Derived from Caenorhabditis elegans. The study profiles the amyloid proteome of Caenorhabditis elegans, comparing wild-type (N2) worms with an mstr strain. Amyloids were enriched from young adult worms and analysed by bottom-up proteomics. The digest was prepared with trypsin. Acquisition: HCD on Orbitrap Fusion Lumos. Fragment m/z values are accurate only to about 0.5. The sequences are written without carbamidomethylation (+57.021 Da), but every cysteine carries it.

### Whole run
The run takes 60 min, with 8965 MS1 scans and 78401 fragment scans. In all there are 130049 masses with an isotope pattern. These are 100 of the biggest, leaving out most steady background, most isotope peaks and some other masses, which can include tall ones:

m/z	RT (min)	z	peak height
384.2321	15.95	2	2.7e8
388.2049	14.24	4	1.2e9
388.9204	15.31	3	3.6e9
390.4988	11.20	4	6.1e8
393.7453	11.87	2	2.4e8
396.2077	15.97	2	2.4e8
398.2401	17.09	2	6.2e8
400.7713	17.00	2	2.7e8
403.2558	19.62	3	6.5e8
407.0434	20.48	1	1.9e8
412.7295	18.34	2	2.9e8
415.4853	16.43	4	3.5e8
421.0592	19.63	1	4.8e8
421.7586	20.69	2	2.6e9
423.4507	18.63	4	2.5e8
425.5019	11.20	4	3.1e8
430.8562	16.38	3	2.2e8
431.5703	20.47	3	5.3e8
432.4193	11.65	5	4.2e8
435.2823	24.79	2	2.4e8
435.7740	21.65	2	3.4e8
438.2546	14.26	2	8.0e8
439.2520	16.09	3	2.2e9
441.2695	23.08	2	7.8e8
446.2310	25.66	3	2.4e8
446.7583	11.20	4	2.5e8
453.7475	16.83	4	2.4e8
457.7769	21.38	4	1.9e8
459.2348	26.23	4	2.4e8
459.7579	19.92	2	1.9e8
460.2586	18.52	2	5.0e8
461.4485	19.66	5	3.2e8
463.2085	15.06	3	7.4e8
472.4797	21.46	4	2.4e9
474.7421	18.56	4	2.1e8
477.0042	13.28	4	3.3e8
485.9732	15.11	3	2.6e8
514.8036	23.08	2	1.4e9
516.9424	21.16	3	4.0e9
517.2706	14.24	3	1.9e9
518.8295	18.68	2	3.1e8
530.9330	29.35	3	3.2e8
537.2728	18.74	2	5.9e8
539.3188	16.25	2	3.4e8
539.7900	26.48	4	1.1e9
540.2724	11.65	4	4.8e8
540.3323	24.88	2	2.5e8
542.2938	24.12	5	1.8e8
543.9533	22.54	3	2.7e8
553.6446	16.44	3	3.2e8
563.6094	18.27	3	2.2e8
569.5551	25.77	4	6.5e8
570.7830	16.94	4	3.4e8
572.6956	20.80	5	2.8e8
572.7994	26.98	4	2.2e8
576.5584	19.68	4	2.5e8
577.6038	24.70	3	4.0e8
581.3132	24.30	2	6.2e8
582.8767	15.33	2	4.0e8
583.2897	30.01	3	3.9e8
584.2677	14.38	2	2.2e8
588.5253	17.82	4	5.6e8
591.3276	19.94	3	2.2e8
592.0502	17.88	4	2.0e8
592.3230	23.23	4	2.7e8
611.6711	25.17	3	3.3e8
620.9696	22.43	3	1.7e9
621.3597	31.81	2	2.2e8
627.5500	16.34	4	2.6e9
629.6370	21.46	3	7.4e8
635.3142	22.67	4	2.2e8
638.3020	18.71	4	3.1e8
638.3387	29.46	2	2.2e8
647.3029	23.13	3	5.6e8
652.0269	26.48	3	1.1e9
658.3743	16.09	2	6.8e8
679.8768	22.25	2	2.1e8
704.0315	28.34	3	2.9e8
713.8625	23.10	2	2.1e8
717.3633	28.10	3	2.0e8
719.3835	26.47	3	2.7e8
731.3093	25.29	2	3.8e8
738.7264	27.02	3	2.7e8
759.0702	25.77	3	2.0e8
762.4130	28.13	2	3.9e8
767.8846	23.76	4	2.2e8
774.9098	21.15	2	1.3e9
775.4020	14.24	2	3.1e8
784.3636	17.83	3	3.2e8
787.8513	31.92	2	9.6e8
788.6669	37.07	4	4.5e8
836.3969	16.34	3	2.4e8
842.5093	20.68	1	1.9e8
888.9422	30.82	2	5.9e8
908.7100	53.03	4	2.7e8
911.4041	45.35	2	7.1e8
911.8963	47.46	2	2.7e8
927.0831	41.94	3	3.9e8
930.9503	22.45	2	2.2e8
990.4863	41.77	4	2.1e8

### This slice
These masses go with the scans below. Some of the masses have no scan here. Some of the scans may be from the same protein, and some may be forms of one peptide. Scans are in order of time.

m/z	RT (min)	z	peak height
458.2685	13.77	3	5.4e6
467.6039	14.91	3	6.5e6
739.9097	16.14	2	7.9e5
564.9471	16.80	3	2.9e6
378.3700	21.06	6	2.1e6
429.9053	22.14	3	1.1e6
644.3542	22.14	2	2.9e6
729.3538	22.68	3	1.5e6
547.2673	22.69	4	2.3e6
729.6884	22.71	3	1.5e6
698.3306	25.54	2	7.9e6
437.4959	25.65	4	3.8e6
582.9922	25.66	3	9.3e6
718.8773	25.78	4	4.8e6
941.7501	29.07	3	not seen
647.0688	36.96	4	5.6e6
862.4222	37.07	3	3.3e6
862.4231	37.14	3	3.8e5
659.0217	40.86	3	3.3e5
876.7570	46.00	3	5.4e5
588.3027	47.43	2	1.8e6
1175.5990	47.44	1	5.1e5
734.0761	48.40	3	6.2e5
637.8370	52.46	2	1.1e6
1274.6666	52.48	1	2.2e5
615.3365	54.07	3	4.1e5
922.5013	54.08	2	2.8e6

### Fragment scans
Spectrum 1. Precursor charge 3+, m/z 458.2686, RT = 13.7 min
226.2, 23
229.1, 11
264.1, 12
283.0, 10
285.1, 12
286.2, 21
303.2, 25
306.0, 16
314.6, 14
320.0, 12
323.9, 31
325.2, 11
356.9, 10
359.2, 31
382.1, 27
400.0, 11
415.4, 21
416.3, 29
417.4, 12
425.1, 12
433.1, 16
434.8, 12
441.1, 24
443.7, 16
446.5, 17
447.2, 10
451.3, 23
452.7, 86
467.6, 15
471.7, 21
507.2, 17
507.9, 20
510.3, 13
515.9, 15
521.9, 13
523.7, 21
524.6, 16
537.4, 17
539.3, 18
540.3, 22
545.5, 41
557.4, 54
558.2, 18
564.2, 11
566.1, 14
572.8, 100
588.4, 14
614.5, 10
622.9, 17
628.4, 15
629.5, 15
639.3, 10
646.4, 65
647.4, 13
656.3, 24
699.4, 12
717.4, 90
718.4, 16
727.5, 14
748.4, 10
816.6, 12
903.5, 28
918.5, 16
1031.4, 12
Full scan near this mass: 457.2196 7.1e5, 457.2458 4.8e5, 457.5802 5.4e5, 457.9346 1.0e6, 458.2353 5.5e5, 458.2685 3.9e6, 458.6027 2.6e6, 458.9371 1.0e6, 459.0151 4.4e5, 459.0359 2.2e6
Plausible peptides: {"KNVQSVATELKR": "99%"}
Source protein: ATP synthase F(0) complex subunit B2, mitochondrial (asb-2, Q19126)
Annotated peaks: {"y2": 303.2, "y3": 416.3, "y4": 545.5, "y5": 646.4, "y5(2+)": 323.9, "y6": 717.4, "y6(2+)": 359.2, "y8": 903.5, "y10(2+)": 566.1, "y11(2+)": 622.9, "b5": 557.4, "b6": 656.3, "y2-18": 285.1, "y2-17": 286.2, "b5-18": 539.3, "b5 isotope": 558.2, "y5 isotope": 647.4, "y6 isotope": 718.4}

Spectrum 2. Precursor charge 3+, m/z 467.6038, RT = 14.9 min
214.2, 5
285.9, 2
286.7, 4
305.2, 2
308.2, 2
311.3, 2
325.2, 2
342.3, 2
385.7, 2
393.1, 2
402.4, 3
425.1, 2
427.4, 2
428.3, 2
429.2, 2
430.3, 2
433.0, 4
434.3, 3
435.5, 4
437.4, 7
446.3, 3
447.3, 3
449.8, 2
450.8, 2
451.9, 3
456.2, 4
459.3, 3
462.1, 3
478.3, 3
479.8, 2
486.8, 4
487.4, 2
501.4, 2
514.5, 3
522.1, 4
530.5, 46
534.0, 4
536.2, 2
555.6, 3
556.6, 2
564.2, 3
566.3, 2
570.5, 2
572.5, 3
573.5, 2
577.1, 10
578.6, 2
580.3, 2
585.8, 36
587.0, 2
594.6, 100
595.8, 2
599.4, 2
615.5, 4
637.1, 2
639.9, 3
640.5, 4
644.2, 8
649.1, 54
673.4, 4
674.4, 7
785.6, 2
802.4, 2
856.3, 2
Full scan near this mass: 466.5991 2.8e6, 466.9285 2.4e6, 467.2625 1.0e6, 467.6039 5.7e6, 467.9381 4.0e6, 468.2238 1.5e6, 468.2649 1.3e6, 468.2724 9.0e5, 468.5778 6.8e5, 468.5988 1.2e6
Plausible peptides: {"NVQSVATELKRR": "99%"}
Source protein: ATP synthase F(0) complex subunit B2, mitochondrial (asb-2, Q19126)
Annotated peaks: {"y3": 459.3, "y4": 572.5, "y6": 802.4, "y7(2+)": 437.4, "y9(2+)": 530.5, "y10(2+)": 594.6, "b2": 214.2, "b4": 429.2, "b6": 599.4, "y10-17(2+) or y10-18(2+)": 585.8}

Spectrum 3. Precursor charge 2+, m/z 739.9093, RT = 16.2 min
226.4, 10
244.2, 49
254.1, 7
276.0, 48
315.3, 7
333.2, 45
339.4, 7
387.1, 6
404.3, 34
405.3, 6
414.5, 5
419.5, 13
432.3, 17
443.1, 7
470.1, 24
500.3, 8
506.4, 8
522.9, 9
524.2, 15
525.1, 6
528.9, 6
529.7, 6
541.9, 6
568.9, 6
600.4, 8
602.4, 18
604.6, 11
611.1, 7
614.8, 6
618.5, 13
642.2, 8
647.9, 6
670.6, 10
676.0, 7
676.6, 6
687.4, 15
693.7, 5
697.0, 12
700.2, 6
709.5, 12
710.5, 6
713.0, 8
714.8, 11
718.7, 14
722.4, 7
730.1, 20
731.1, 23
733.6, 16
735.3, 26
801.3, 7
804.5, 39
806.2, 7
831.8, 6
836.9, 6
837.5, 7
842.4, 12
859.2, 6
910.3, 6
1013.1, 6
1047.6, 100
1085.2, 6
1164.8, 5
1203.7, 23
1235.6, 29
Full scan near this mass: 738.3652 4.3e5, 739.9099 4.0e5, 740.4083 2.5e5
Plausible peptides: {"FQGVPLKGEAHAPK": "99%"}
Source protein: ATP synthase F(0) complex subunit B2, mitochondrial (asb-2, Q19126)
Annotated peaks: {"y2": 244.2, "y7": 709.5, "y8": 837.5, "y8(2+)": 419.5, "y10": 1047.6, "y10(2+)": 524.2, "y12": 1203.7, "y12(2+)": 602.4, "b2": 276.0, "b3": 333.2, "b4": 432.3, "b6": 642.2, "b11": 1164.8, "b12": 1235.6, "b12(2+)": 618.5, "a4": 404.3, "precursor-18(2+)": 731.1, "y7 isotope": 710.5}

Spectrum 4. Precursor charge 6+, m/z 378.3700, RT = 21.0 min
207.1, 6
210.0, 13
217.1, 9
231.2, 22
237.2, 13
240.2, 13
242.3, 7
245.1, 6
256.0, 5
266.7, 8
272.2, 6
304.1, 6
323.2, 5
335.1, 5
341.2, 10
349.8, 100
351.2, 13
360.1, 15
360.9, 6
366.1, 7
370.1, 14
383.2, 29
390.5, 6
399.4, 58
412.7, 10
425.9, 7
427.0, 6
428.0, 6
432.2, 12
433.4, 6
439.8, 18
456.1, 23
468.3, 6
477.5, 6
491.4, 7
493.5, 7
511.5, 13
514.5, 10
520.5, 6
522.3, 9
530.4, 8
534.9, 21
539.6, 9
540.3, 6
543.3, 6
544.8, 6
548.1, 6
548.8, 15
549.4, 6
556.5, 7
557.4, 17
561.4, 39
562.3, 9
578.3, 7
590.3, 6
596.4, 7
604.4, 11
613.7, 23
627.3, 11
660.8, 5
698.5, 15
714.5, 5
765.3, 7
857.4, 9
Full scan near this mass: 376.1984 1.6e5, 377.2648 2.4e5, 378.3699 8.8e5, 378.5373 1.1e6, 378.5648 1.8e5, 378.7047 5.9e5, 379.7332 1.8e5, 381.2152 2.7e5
Plausible peptides: no peptide assigned

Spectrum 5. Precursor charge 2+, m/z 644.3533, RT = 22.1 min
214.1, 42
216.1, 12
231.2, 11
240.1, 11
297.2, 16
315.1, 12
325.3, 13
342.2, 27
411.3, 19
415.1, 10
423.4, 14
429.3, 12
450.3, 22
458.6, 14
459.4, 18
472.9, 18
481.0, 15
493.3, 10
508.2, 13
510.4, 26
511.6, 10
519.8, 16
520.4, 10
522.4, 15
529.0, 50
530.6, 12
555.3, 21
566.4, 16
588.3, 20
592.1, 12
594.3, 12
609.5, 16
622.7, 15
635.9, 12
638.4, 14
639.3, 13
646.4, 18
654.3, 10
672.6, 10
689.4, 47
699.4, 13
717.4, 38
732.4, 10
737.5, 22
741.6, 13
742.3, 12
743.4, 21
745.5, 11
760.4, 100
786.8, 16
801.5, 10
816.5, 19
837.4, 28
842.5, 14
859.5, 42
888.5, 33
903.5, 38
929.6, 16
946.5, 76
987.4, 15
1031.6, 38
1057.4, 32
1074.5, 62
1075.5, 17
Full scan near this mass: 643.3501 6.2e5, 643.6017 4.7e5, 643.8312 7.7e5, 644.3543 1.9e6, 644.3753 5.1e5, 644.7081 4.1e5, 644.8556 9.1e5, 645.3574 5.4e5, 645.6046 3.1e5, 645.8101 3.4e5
Relative to scan 2, this peptide measures about 113.10 Da lighter. Shared peaks include scan 2's b2 and b4. Shifted by that mass: scan 2's y4 to 459.4 (y3 here), y6 to 689.4 (y5 here).
Plausible peptides: {"NVQSVATELK[+43.0058]R": "85%"}
Source protein: ATP synthase F(0) complex subunit B2, mitochondrial (asb-2, Q19126)
Annotated peaks: {"y3": 459.4, "y4": 588.3, "y5": 689.4, "y6": 760.4, "y7": 859.5, "y8": 946.5, "y9": 1074.5, "b2": 214.1, "b3": 342.2, "b4": 429.3, "y6-17": 743.4, "y7-17": 842.5, "b5-18": 510.4, "a8": 801.5, "y9 isotope": 1075.5}

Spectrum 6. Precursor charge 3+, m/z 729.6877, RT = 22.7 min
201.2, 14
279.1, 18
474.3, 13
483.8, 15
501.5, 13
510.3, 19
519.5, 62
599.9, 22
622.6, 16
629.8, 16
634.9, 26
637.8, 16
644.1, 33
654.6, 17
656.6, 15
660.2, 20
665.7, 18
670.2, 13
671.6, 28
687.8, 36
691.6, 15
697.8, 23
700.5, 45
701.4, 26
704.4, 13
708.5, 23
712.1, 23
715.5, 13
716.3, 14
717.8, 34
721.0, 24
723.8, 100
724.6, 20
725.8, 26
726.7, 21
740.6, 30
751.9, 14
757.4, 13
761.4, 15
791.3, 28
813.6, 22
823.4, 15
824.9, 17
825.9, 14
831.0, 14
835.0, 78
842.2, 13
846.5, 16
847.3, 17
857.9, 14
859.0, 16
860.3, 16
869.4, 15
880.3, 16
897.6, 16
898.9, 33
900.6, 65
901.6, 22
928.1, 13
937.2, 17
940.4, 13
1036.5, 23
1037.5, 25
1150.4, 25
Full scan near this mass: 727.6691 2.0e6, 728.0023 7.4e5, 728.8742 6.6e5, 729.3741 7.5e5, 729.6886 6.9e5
Plausible peptides: {"SSTDKSTGN[+0.9840]SALHSLYSGFAR": "50%", "SSTDKSTGNSALHSLYSGFAR selected as M+1": "40%"}
The extra dalton could be deamidation or an isotope peak.
Source protein: Aggrecan core protein (CELE_T23E7.2, Q8MXJ1)
Annotated peaks for the first candidate: {"y6": 700.5, "y7": 813.6, "y8": 900.6, "y15(2+)": 791.3, "y16(2+)": 835.0, "y17(2+)": 898.9, "y17(3+)": 599.9, "b10(2+)": 483.8, "b13(2+)": 644.1, "b14(2+)": 687.8, "b17(2+)": 869.4, "y9 or b11": 1037.5, "precursor-18(3+)": 723.8, "y6 isotope": 701.4, "y8 isotope": 901.6}

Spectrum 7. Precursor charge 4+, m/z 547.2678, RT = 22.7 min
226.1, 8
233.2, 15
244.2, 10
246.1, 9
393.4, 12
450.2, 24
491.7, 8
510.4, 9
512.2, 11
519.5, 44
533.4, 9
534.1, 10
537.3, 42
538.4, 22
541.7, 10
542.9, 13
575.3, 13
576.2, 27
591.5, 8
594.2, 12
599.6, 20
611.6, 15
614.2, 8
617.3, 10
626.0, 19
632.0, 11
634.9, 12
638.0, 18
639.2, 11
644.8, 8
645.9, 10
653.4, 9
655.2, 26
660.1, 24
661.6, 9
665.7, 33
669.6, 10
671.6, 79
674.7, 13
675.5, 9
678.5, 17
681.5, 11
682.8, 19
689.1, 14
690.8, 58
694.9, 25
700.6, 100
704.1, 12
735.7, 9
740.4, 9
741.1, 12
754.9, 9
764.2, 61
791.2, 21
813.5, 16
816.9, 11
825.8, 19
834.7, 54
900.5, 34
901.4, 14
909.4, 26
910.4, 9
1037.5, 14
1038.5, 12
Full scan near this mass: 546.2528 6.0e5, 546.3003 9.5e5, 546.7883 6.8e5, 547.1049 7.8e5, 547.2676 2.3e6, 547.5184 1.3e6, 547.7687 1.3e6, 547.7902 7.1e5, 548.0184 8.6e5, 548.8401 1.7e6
Plausible peptides: {"SSTDKSTGNSALHSLYSGFAR": "99%"}
Source protein: Aggrecan core protein (CELE_T23E7.2, Q8MXJ1)
Annotated peaks: {"y2": 246.1, "y3": 393.4, "y4": 450.2, "y5": 537.3, "y7": 813.5, "y8": 900.5, "y9": 1037.5, "y10(2+)": 576.2, "y11(2+)": 611.6, "y12(2+)": 655.2, "y14(2+)": 740.4, "y15(2+)": 791.2, "y16(2+)": 834.7, "b8": 764.2, "b12(2+)": 575.3, "y19(3+) or b20(3+)": 671.6, "y6 or y20(3+)": 700.6, "y8 isotope": 901.4}

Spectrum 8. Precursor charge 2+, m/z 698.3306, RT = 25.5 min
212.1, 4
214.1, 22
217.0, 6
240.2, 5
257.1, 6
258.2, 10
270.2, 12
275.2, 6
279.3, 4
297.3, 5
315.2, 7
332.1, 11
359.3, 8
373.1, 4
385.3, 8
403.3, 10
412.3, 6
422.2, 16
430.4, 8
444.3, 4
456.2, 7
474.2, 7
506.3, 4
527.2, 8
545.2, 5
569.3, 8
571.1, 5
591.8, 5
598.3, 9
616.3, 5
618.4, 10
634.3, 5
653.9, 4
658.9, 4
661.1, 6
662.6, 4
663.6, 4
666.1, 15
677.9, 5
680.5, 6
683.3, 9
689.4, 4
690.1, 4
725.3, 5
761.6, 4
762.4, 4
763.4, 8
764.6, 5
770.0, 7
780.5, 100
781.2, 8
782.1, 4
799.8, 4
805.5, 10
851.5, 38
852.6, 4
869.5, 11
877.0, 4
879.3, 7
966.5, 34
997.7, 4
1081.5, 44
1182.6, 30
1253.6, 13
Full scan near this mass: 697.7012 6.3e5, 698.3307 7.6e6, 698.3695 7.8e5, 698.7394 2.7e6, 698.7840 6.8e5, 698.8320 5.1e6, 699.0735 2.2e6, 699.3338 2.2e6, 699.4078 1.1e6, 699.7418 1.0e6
Plausible peptides: {"AAATDDAPNFFQK": "99%"}
Source protein: ATP synthase F(0) complex subunit B2, mitochondrial (asb-2, Q19126)
Annotated peaks: {"y2": 275.2, "y3": 422.2, "y4": 569.3, "y5": 683.3, "y6": 780.5, "y7": 851.5, "y8": 966.5, "y9": 1081.5, "y10": 1182.6, "y10(2+)": 591.8, "y11": 1253.6, "b3": 214.1, "b4": 315.2, "b5": 430.4, "b6": 545.2, "b7": 616.3, "y2-18": 257.1, "y2-17": 258.2, "y6-17": 763.4, "y11-18(2+)": 618.4, "b4-18": 297.3, "b5-18": 412.3, "b6-18": 527.2, "b7-18": 598.3, "precursor-18(2+)": 689.4, "y6-17 isotope": 764.6, "y7 isotope": 852.6}

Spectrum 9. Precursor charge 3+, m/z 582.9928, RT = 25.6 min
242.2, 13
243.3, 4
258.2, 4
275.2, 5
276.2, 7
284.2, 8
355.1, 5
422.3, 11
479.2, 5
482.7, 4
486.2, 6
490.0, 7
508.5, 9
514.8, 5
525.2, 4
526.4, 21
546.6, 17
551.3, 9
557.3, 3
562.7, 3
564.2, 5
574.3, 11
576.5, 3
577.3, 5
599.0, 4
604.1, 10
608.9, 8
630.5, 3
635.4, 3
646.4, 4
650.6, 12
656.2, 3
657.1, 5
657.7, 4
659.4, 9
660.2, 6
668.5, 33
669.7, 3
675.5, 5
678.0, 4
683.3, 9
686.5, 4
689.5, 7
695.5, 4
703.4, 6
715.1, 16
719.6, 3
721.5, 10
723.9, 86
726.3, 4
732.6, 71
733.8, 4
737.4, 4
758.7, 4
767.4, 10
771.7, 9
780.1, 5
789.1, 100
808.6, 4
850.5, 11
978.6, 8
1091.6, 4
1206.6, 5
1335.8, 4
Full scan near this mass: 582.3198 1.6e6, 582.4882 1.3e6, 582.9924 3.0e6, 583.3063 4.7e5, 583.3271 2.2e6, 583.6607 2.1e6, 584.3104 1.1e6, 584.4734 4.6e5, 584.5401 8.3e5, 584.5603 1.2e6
Plausible peptides: {"GLIQEDLKEAVEFKK": "99%"}
Source protein: ATP synthase F(0) complex subunit B2, mitochondrial (asb-2, Q19126)
Annotated peaks: {"y2": 275.2, "y3": 422.3, "y4": 551.3, "y4(2+)": 276.2, "y5": 650.6, "y6": 721.5, "y7": 850.5, "y8": 978.6, "y8(2+)": 490.0, "y9": 1091.6, "y9(2+)": 546.6, "y10": 1206.6, "y10(2+)": 604.1, "y11": 1335.8, "y11(2+)": 668.5, "y12(2+)": 732.6, "y13(2+)": 789.1, "y13(3+)": 526.4, "b3": 284.2, "b6": 656.2, "b11(2+)": 599.0, "y2-17": 258.2, "y6-18": 703.4, "y11-18(2+)": 659.4}

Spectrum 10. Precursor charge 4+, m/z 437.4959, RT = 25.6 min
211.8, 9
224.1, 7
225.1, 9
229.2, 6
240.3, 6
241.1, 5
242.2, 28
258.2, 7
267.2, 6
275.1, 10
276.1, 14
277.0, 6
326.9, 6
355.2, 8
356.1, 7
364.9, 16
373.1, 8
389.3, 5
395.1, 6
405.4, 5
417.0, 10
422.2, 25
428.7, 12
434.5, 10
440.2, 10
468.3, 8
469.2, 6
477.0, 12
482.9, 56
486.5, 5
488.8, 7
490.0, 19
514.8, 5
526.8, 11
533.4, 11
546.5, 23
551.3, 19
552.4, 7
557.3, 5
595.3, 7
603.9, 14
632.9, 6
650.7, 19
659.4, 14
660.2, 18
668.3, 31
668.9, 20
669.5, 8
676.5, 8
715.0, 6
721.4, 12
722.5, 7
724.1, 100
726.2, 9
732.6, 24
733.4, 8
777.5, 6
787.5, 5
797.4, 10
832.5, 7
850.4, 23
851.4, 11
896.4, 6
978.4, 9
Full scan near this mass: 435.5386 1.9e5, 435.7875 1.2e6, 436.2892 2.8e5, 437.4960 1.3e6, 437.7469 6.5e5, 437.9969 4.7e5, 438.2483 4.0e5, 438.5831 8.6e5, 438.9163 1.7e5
The same neutral mass as scan 9, in a different charge state and at about the same time. Recurring here: scan 9's y6, y7, y8, y8(2+), y9(2+), y10(2+), y11(2+) and y12(2+).
Plausible peptides: {"GLIQEDLKEAVEFKK": "99%"}
Source protein: ATP synthase F(0) complex subunit B2, mitochondrial (asb-2, Q19126)
Annotated peaks: {"y2": 275.1, "y3": 422.2, "y3(2+)": 211.8, "y4": 551.3, "y4(2+)": 276.1, "y6": 721.4, "y7": 850.4, "y8": 978.4, "y8(2+)": 490.0, "y9(2+)": 546.5, "y9(3+)": 364.9, "y10(2+)": 603.9, "y11(2+)": 668.3, "y12(2+)": 732.6, "y2-17": 258.2, "y11-18(2+)": 659.4, "y12-18(3+) or y12-17(3+)": 482.9, "y4 isotope": 552.4, "y7 isotope": 851.4}

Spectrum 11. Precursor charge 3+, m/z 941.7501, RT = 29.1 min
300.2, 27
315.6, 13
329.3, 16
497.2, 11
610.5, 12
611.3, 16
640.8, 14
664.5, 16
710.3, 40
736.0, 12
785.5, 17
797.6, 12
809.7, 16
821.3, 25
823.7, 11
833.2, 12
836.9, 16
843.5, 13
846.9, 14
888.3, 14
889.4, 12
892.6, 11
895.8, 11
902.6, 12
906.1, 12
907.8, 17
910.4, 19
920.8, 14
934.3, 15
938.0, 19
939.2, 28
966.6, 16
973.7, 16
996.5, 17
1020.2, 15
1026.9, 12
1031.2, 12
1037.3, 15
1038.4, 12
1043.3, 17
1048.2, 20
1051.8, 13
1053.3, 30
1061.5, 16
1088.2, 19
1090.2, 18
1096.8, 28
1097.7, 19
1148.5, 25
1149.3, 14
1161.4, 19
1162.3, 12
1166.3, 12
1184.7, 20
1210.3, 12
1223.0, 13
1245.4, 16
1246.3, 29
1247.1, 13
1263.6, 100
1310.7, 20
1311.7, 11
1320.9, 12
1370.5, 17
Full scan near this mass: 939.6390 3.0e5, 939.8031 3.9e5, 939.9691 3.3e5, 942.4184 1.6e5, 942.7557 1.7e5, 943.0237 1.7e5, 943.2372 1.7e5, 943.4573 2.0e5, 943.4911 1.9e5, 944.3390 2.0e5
Plausible peptides: no peptide assigned

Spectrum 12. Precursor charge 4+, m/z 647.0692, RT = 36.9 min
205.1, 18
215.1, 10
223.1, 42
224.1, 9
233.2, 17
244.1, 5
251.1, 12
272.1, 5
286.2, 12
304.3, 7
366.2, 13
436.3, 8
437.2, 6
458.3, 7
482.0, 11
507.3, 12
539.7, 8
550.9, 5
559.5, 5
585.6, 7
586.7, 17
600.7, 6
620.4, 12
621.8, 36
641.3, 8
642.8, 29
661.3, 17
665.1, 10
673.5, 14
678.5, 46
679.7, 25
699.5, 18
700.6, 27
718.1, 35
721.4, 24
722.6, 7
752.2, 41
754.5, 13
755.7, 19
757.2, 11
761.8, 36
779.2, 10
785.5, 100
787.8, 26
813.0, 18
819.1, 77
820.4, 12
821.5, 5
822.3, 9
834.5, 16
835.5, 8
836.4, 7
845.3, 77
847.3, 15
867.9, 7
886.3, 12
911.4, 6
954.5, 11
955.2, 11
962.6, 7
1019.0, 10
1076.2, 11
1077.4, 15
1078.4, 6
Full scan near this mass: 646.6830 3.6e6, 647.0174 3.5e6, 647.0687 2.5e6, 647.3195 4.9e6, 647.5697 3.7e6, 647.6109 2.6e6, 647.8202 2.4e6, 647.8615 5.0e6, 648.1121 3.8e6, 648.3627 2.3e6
Plausible peptides: {"MTAMDGASKNAGEMIDKLTLAFNR": "99%"}
Source protein: F-ATPase gamma subunit (CELE_Y69A2AR.18, Q95XJ0)
Annotated peaks: {"y3": 436.3, "y4": 507.3, "y5": 620.4, "y6": 721.4, "y7": 834.5, "y8": 962.6, "y8(2+)": 482.0, "y13(2+)": 754.5, "y15(2+)": 847.3, "y17(2+)": 954.5, "y19(2+)": 1019.0, "y20(2+)": 1076.2, "y20(3+)": 718.1, "y21(3+)": 761.8, "y22(3+)": 785.5, "y23(3+)": 819.1, "b2": 233.2, "y2-17": 272.1, "b2-18": 215.1, "b3-18": 286.2, "a2": 205.1, "y11(2+) or b7-17": 661.3, "precursor-18(4+)": 642.8, "y6 isotope": 722.6, "y7 isotope": 835.5}

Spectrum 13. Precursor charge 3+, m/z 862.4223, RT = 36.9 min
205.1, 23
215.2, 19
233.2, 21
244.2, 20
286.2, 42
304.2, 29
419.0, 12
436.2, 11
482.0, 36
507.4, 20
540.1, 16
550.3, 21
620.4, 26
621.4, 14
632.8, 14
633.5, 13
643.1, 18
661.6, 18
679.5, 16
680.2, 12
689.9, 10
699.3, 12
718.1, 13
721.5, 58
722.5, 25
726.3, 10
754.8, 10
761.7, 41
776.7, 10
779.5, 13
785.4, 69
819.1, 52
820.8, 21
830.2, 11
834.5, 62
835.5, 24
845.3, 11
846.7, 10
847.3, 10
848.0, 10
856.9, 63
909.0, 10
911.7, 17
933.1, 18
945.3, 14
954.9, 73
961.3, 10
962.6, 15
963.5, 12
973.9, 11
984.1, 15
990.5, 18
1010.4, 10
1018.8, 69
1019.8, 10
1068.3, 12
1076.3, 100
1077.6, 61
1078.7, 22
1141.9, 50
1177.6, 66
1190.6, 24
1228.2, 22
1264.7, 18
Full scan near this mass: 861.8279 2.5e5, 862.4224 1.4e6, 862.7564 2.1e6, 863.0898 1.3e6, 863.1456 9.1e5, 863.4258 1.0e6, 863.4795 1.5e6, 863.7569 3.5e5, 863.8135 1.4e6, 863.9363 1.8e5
Same neutral mass as scan 12, at another charge and at about the same time. The peaks in common include scan 12's y8, y8(2+), y17(2+), y19(2+), y20(2+), y21(3+), y22(3+) and y23(3+).
Plausible peptides: {"MTAMDGASKNAGEMIDKLTLAFNR": "99%"}
Source protein: F-ATPase gamma subunit (CELE_Y69A2AR.18, Q95XJ0)
Annotated peaks: {"y3": 436.2, "y4": 507.4, "y5": 620.4, "y6": 721.5, "y7": 834.5, "y8": 962.6, "y8(2+)": 482.0, "y9": 1077.6, "y10": 1190.6, "y11(2+)": 661.6, "y12(2+)": 726.3, "y17(2+)": 954.9, "y19(2+)": 1018.8, "y20(2+)": 1076.3, "y21(2+)": 1141.9, "y21(3+)": 761.7, "y22(3+)": 785.4, "y23(3+)": 819.1, "b2": 233.2, "b3": 304.2, "b5": 550.3, "b13": 1264.7, "b13(2+)": 632.8, "b18(2+)": 933.1, "b2-18": 215.2, "b3-18": 286.2, "a2": 205.1, "b15(2+) or y13(2+)": 754.8, "y5 isotope": 621.4, "y6 isotope": 722.5, "y7 isotope": 835.5, "y8 isotope": 963.5, "y9 isotope": 1078.7}

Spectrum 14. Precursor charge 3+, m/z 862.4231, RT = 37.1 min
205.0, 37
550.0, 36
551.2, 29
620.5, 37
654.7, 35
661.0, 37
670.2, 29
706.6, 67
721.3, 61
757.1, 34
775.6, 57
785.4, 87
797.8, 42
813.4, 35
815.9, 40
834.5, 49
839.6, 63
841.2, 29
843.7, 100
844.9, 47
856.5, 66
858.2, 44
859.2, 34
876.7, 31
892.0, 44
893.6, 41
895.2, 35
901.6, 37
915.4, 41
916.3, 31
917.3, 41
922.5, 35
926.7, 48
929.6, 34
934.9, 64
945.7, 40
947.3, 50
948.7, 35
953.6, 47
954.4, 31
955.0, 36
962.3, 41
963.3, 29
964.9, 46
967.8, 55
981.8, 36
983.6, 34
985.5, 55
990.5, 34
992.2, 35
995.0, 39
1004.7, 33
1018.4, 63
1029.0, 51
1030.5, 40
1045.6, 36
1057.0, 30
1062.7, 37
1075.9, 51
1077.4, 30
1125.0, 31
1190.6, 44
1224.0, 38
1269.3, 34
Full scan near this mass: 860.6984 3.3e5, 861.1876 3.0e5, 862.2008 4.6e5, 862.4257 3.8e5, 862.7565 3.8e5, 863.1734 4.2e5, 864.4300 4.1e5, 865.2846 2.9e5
The same neutral mass as scan 12, at another charge and at about the same time. Shared peaks include scan 12's y5, y6, y7, y8 and y22(3+).
Plausible peptides: {"MTAMDGASKNAGEMIDKLTLAFNR": "99%"}
Source protein: F-ATPase gamma subunit (CELE_Y69A2AR.18, Q95XJ0)
Annotated peaks: {"y5": 620.5, "y6": 721.3, "y7": 834.5, "y8": 962.3, "y9": 1077.4, "y10": 1190.6, "y19(2+)": 1018.4, "y22(3+)": 785.4, "b5": 550.0, "b17(2+)": 876.7, "b19(2+)": 983.6, "a2": 205.0, "y20(2+) or b21(2+)": 1075.9, "precursor-18(3+)": 856.5, "y8 isotope": 963.3}

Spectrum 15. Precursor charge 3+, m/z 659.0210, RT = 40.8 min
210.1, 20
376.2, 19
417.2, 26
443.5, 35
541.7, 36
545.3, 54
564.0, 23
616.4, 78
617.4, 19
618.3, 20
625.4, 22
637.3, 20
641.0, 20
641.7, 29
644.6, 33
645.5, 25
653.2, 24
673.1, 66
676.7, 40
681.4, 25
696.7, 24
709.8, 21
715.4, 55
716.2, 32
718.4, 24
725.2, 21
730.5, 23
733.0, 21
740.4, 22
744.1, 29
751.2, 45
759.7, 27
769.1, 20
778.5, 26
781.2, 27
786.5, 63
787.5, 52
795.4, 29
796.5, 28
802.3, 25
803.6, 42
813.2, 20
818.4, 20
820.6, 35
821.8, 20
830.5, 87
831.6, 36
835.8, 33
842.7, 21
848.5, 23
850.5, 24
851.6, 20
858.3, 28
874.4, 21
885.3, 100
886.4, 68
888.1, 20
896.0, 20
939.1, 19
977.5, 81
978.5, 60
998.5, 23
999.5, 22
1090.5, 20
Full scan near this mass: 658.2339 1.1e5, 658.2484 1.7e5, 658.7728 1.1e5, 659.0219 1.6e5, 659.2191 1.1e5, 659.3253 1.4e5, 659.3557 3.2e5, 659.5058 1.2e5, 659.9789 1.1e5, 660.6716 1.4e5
Plausible peptides: {"KTADGAELVIFDVAQLER": "99%"}
Source protein: Uncharacterized protein F42A8.1 (F42A8.1, Q09321)
Annotated peaks: {"y3": 417.2, "y4": 545.3, "y5": 616.4, "y6": 715.4, "y7": 830.5, "y8": 977.5, "y9": 1090.5, "b8": 786.5, "b9(2+)": 443.5, "b10": 998.5, "precursor-18(3+)": 653.2, "y5 isotope": 617.4, "y7 isotope": 831.6, "y8 isotope": 978.5}

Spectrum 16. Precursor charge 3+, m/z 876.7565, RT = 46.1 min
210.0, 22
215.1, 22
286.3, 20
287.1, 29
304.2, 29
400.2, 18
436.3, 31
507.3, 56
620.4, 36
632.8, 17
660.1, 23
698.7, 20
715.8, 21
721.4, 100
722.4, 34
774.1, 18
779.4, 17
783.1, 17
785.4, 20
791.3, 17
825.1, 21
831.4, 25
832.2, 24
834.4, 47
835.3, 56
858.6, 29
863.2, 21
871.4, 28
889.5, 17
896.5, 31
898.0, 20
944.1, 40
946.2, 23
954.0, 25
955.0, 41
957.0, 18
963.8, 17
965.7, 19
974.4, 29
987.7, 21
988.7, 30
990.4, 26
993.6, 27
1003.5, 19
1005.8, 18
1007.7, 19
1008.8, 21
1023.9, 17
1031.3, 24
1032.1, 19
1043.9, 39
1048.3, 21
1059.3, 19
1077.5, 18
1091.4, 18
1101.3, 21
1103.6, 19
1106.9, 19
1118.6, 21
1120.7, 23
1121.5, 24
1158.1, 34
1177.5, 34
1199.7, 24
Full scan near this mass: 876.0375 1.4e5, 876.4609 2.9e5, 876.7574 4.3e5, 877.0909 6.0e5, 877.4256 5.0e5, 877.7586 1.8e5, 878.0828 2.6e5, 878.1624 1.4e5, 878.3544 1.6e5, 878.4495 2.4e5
Plausible peptides: {"MTAMDGASKNAGEMIDK[+43.0058]LTLAFNR": "40%"}
Source protein: F-ATPase gamma subunit (CELE_Y69A2AR.18, Q95XJ0), if the peptide is right
Annotated peaks: {"y3": 436.3, "y4": 507.3, "y5": 620.4, "y6": 721.4, "y7": 834.4, "y8": 1005.8, "y9": 1120.7, "b3": 304.2, "b13(2+)": 632.8, "b17(2+)": 898.0, "b10-17": 990.4, "y6 isotope": 722.4}

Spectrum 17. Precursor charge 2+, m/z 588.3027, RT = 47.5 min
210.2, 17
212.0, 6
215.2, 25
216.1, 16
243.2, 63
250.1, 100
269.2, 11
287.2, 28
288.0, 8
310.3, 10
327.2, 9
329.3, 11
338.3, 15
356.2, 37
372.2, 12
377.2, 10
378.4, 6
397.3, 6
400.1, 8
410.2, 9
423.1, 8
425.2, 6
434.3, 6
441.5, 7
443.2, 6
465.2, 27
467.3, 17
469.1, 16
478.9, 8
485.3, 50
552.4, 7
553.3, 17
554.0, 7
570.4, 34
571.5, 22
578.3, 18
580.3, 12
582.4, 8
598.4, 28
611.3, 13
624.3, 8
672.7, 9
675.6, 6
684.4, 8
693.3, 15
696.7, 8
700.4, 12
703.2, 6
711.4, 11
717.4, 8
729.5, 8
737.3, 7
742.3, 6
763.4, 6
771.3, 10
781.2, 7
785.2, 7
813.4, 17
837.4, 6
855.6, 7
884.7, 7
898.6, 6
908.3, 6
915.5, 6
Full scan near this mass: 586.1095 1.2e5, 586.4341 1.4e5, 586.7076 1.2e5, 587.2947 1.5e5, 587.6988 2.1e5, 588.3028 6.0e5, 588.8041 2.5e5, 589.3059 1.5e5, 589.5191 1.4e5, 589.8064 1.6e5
Plausible peptides: {"ELIEIISGAAC": "99%"}
Source protein: F-ATPase gamma subunit (CELE_Y69A2AR.18, Q95XJ0)
Annotated peaks: {"y2": 250.1, "y5": 465.2, "y6": 578.3, "b2": 243.2, "b3": 356.2, "b4": 485.3, "b5": 598.4, "b6": 711.4, "b8": 855.6, "y9-18": 915.5, "b4-18": 467.3, "b5-18": 580.3, "b8-18": 837.4, "a2": 215.2, "a5": 570.4}

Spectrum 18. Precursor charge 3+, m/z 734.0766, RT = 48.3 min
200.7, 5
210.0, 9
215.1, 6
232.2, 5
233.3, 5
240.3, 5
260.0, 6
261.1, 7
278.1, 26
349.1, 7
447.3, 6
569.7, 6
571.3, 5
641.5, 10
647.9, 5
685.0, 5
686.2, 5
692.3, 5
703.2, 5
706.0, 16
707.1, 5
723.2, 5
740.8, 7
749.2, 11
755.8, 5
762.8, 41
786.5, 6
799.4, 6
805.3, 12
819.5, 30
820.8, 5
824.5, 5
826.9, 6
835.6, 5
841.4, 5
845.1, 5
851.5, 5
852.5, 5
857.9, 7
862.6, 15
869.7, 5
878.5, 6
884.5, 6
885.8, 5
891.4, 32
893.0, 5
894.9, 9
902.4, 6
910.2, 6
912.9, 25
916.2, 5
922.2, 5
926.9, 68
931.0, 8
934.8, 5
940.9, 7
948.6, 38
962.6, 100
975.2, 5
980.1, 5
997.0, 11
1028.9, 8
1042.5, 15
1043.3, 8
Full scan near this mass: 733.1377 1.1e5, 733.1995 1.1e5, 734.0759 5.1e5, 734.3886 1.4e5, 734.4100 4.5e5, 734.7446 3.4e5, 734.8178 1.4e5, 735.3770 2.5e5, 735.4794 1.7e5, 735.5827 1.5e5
Plausible peptides: {"TRQAVITRELIEIISGAACV": "90%"}
Source protein: F-ATPase gamma subunit (CELE_Y69A2AR.18, Q95XJ0)
Annotated peaks: {"y2": 278.1, "y3": 349.1, "b11(2+)": 641.5, "b12(2+)": 706.0, "b13(2+)": 762.8, "b15(2+)": 862.6, "b16(2+)": 891.4, "b17(2+)": 926.9, "b19(2+)": 1042.5, "y2-18": 260.0}

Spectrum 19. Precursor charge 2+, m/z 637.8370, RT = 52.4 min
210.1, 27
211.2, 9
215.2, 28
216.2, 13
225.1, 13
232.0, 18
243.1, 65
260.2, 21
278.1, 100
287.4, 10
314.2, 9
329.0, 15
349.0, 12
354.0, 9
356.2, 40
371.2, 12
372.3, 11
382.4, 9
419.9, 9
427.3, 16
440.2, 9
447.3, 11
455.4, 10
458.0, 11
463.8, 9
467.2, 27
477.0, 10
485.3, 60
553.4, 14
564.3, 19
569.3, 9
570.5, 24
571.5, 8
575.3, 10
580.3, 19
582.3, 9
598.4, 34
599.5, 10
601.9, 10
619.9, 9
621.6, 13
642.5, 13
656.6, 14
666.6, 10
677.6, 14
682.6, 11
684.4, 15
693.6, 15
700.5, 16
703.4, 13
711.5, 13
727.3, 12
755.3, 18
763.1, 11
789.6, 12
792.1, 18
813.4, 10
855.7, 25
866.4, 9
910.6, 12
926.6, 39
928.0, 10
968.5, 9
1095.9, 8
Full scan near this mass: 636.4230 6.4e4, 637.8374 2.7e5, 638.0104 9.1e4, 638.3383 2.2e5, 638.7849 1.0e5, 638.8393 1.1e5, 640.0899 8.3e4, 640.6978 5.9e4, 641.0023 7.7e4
Relative to scan 17, the neutral mass is about 99.07 Da heavier. The peaks in common include that scan's b2, b3, b4, b5, b6 and b8. Shifted by that mass: that scan's y5 to 564.3 (y6 here).
Plausible peptides: {"ELIEIISGAACV": "99%"}
Source protein: F-ATPase gamma subunit (CELE_Y69A2AR.18, Q95XJ0)
Annotated peaks: {"y2": 278.1, "y6": 564.3, "b2": 243.1, "b3": 356.2, "b4": 485.3, "b5": 598.4, "b6": 711.5, "b8": 855.7, "b9": 926.6, "y2-18": 260.2, "b2-18": 225.1, "b4-18": 467.2, "b5-18": 580.3, "b6-18": 693.6, "a2": 215.2, "a5": 570.5, "b5 isotope": 599.5}

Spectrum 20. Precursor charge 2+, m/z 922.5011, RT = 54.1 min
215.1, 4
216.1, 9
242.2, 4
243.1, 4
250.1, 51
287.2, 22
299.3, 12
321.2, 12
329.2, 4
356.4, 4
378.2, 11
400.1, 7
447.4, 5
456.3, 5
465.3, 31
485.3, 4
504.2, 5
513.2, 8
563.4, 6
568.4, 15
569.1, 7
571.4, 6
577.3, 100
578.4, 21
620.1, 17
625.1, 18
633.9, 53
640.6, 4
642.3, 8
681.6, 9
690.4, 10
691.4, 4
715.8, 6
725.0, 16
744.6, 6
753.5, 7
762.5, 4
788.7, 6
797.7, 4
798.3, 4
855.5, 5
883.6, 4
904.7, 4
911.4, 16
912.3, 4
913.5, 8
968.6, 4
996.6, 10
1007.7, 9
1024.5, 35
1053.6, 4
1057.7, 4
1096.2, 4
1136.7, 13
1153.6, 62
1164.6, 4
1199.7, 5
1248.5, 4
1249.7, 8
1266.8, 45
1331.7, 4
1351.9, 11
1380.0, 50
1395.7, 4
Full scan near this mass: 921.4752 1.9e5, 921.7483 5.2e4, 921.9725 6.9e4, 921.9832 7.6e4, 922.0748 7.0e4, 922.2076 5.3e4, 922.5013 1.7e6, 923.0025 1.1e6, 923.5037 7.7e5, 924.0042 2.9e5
Relative to scan 17, this peptide measures about 668.40 Da heavier. Shared peaks include that scan's y2 and y5. Moved by the same mass: that scan's b2 to 911.4 (b8 here), b3 to 1024.5 (b9 here), b4 to 1153.6 (b10 here), b5 to 1266.8 (b11 here), b6 to 1380.0 (b12 here).
Plausible peptides: {"QAVITRELIEIISGAAC": "99%"}
Source protein: F-ATPase gamma subunit (CELE_Y69A2AR.18, Q95XJ0)
Annotated peaks: {"y2": 250.1, "y3": 321.2, "y4": 378.2, "y5": 465.3, "y12": 1331.7, "b3": 299.3, "b8": 911.4, "b9": 1024.5, "b10": 1153.6, "b10(2+)": 577.3, "b11": 1266.8, "b11(2+)": 633.9, "b12": 1380.0, "b12(2+)": 690.4, "b9-17": 1007.7, "b10-17": 1136.7, "b11-17": 1249.7, "b11-18(2+)": 625.1, "b12-18(2+)": 681.6, "a5": 485.3, "a8": 883.6, "a9": 996.6, "a12": 1351.9, "b5 or b9(2+)": 513.2, "precursor-18(2+)": 913.5, "b8 isotope": 912.3}

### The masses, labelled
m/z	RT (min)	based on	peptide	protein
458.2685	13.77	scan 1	KNVQSVATELKR	asb-2
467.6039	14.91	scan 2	NVQSVATELKRR	asb-2
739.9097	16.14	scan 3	FQGVPLKGEAHAPK	asb-2
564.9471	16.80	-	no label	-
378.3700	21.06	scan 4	no label	-
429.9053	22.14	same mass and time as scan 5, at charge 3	NVQSVATELK[+43.0058]R	asb-2
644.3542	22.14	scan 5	NVQSVATELK[+43.0058]R	asb-2
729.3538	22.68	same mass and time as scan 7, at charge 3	SSTDKSTGNSALHSLYSGFAR	Aggrecan core protein (Q8MXJ1)
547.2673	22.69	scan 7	SSTDKSTGNSALHSLYSGFAR	Aggrecan core protein (Q8MXJ1)
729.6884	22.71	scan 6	SSTDKSTGN[+0.9840]SALHSLYSGFAR (uncertain)	Aggrecan core protein (Q8MXJ1)
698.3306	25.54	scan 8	AAATDDAPNFFQK	asb-2
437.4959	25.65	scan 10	GLIQEDLKEAVEFKK	asb-2
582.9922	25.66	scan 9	GLIQEDLKEAVEFKK	asb-2
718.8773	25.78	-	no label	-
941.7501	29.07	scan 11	no label	-
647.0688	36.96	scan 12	MTAMDGASKNAGEMIDKLTLAFNR	F-ATPase gamma subunit (Q95XJ0)
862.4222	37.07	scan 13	MTAMDGASKNAGEMIDKLTLAFNR	F-ATPase gamma subunit (Q95XJ0)
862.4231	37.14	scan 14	MTAMDGASKNAGEMIDKLTLAFNR	F-ATPase gamma subunit (Q95XJ0)
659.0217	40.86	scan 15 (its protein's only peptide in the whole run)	KTADGAELVIFDVAQLER	F42A8.1 (rests on one peptide)
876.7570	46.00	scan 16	MTAMDGASKNAGEMIDK[+43.0058]LTLAFNR (only a guess)	F-ATPase gamma subunit (Q95XJ0), if the peptide is right
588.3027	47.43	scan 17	ELIEIISGAAC	F-ATPase gamma subunit (Q95XJ0)
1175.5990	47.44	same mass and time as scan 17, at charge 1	ELIEIISGAAC	F-ATPase gamma subunit (Q95XJ0)
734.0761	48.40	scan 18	TRQAVITRELIEIISGAACV	F-ATPase gamma subunit (Q95XJ0)
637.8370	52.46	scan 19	ELIEIISGAACV	F-ATPase gamma subunit (Q95XJ0)
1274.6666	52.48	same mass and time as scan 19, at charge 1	ELIEIISGAACV	F-ATPase gamma subunit (Q95XJ0)
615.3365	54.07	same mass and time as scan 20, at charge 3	QAVITRELIEIISGAAC	F-ATPase gamma subunit (Q95XJ0)
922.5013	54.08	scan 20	QAVITRELIEIISGAAC	F-ATPase gamma subunit (Q95XJ0)

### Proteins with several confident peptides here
- Scans 1, 2, 3, 5, 8, 9 and 10: 6 peptides of ATP synthase F(0) complex subunit B2, mitochondrial (asb-2, Q19126). These scans cover residues 31-43, 48-61, 190-204 and 238-250 of its 305 residues.
- Scans 12, 13, 14, 17, 18, 19 and 20: 5 peptides of F-ATPase gamma subunit (CELE_Y69A2AR.18, Q95XJ0). These scans cover residues 256-299 of its 299 residues. Scan 16 may belong here too.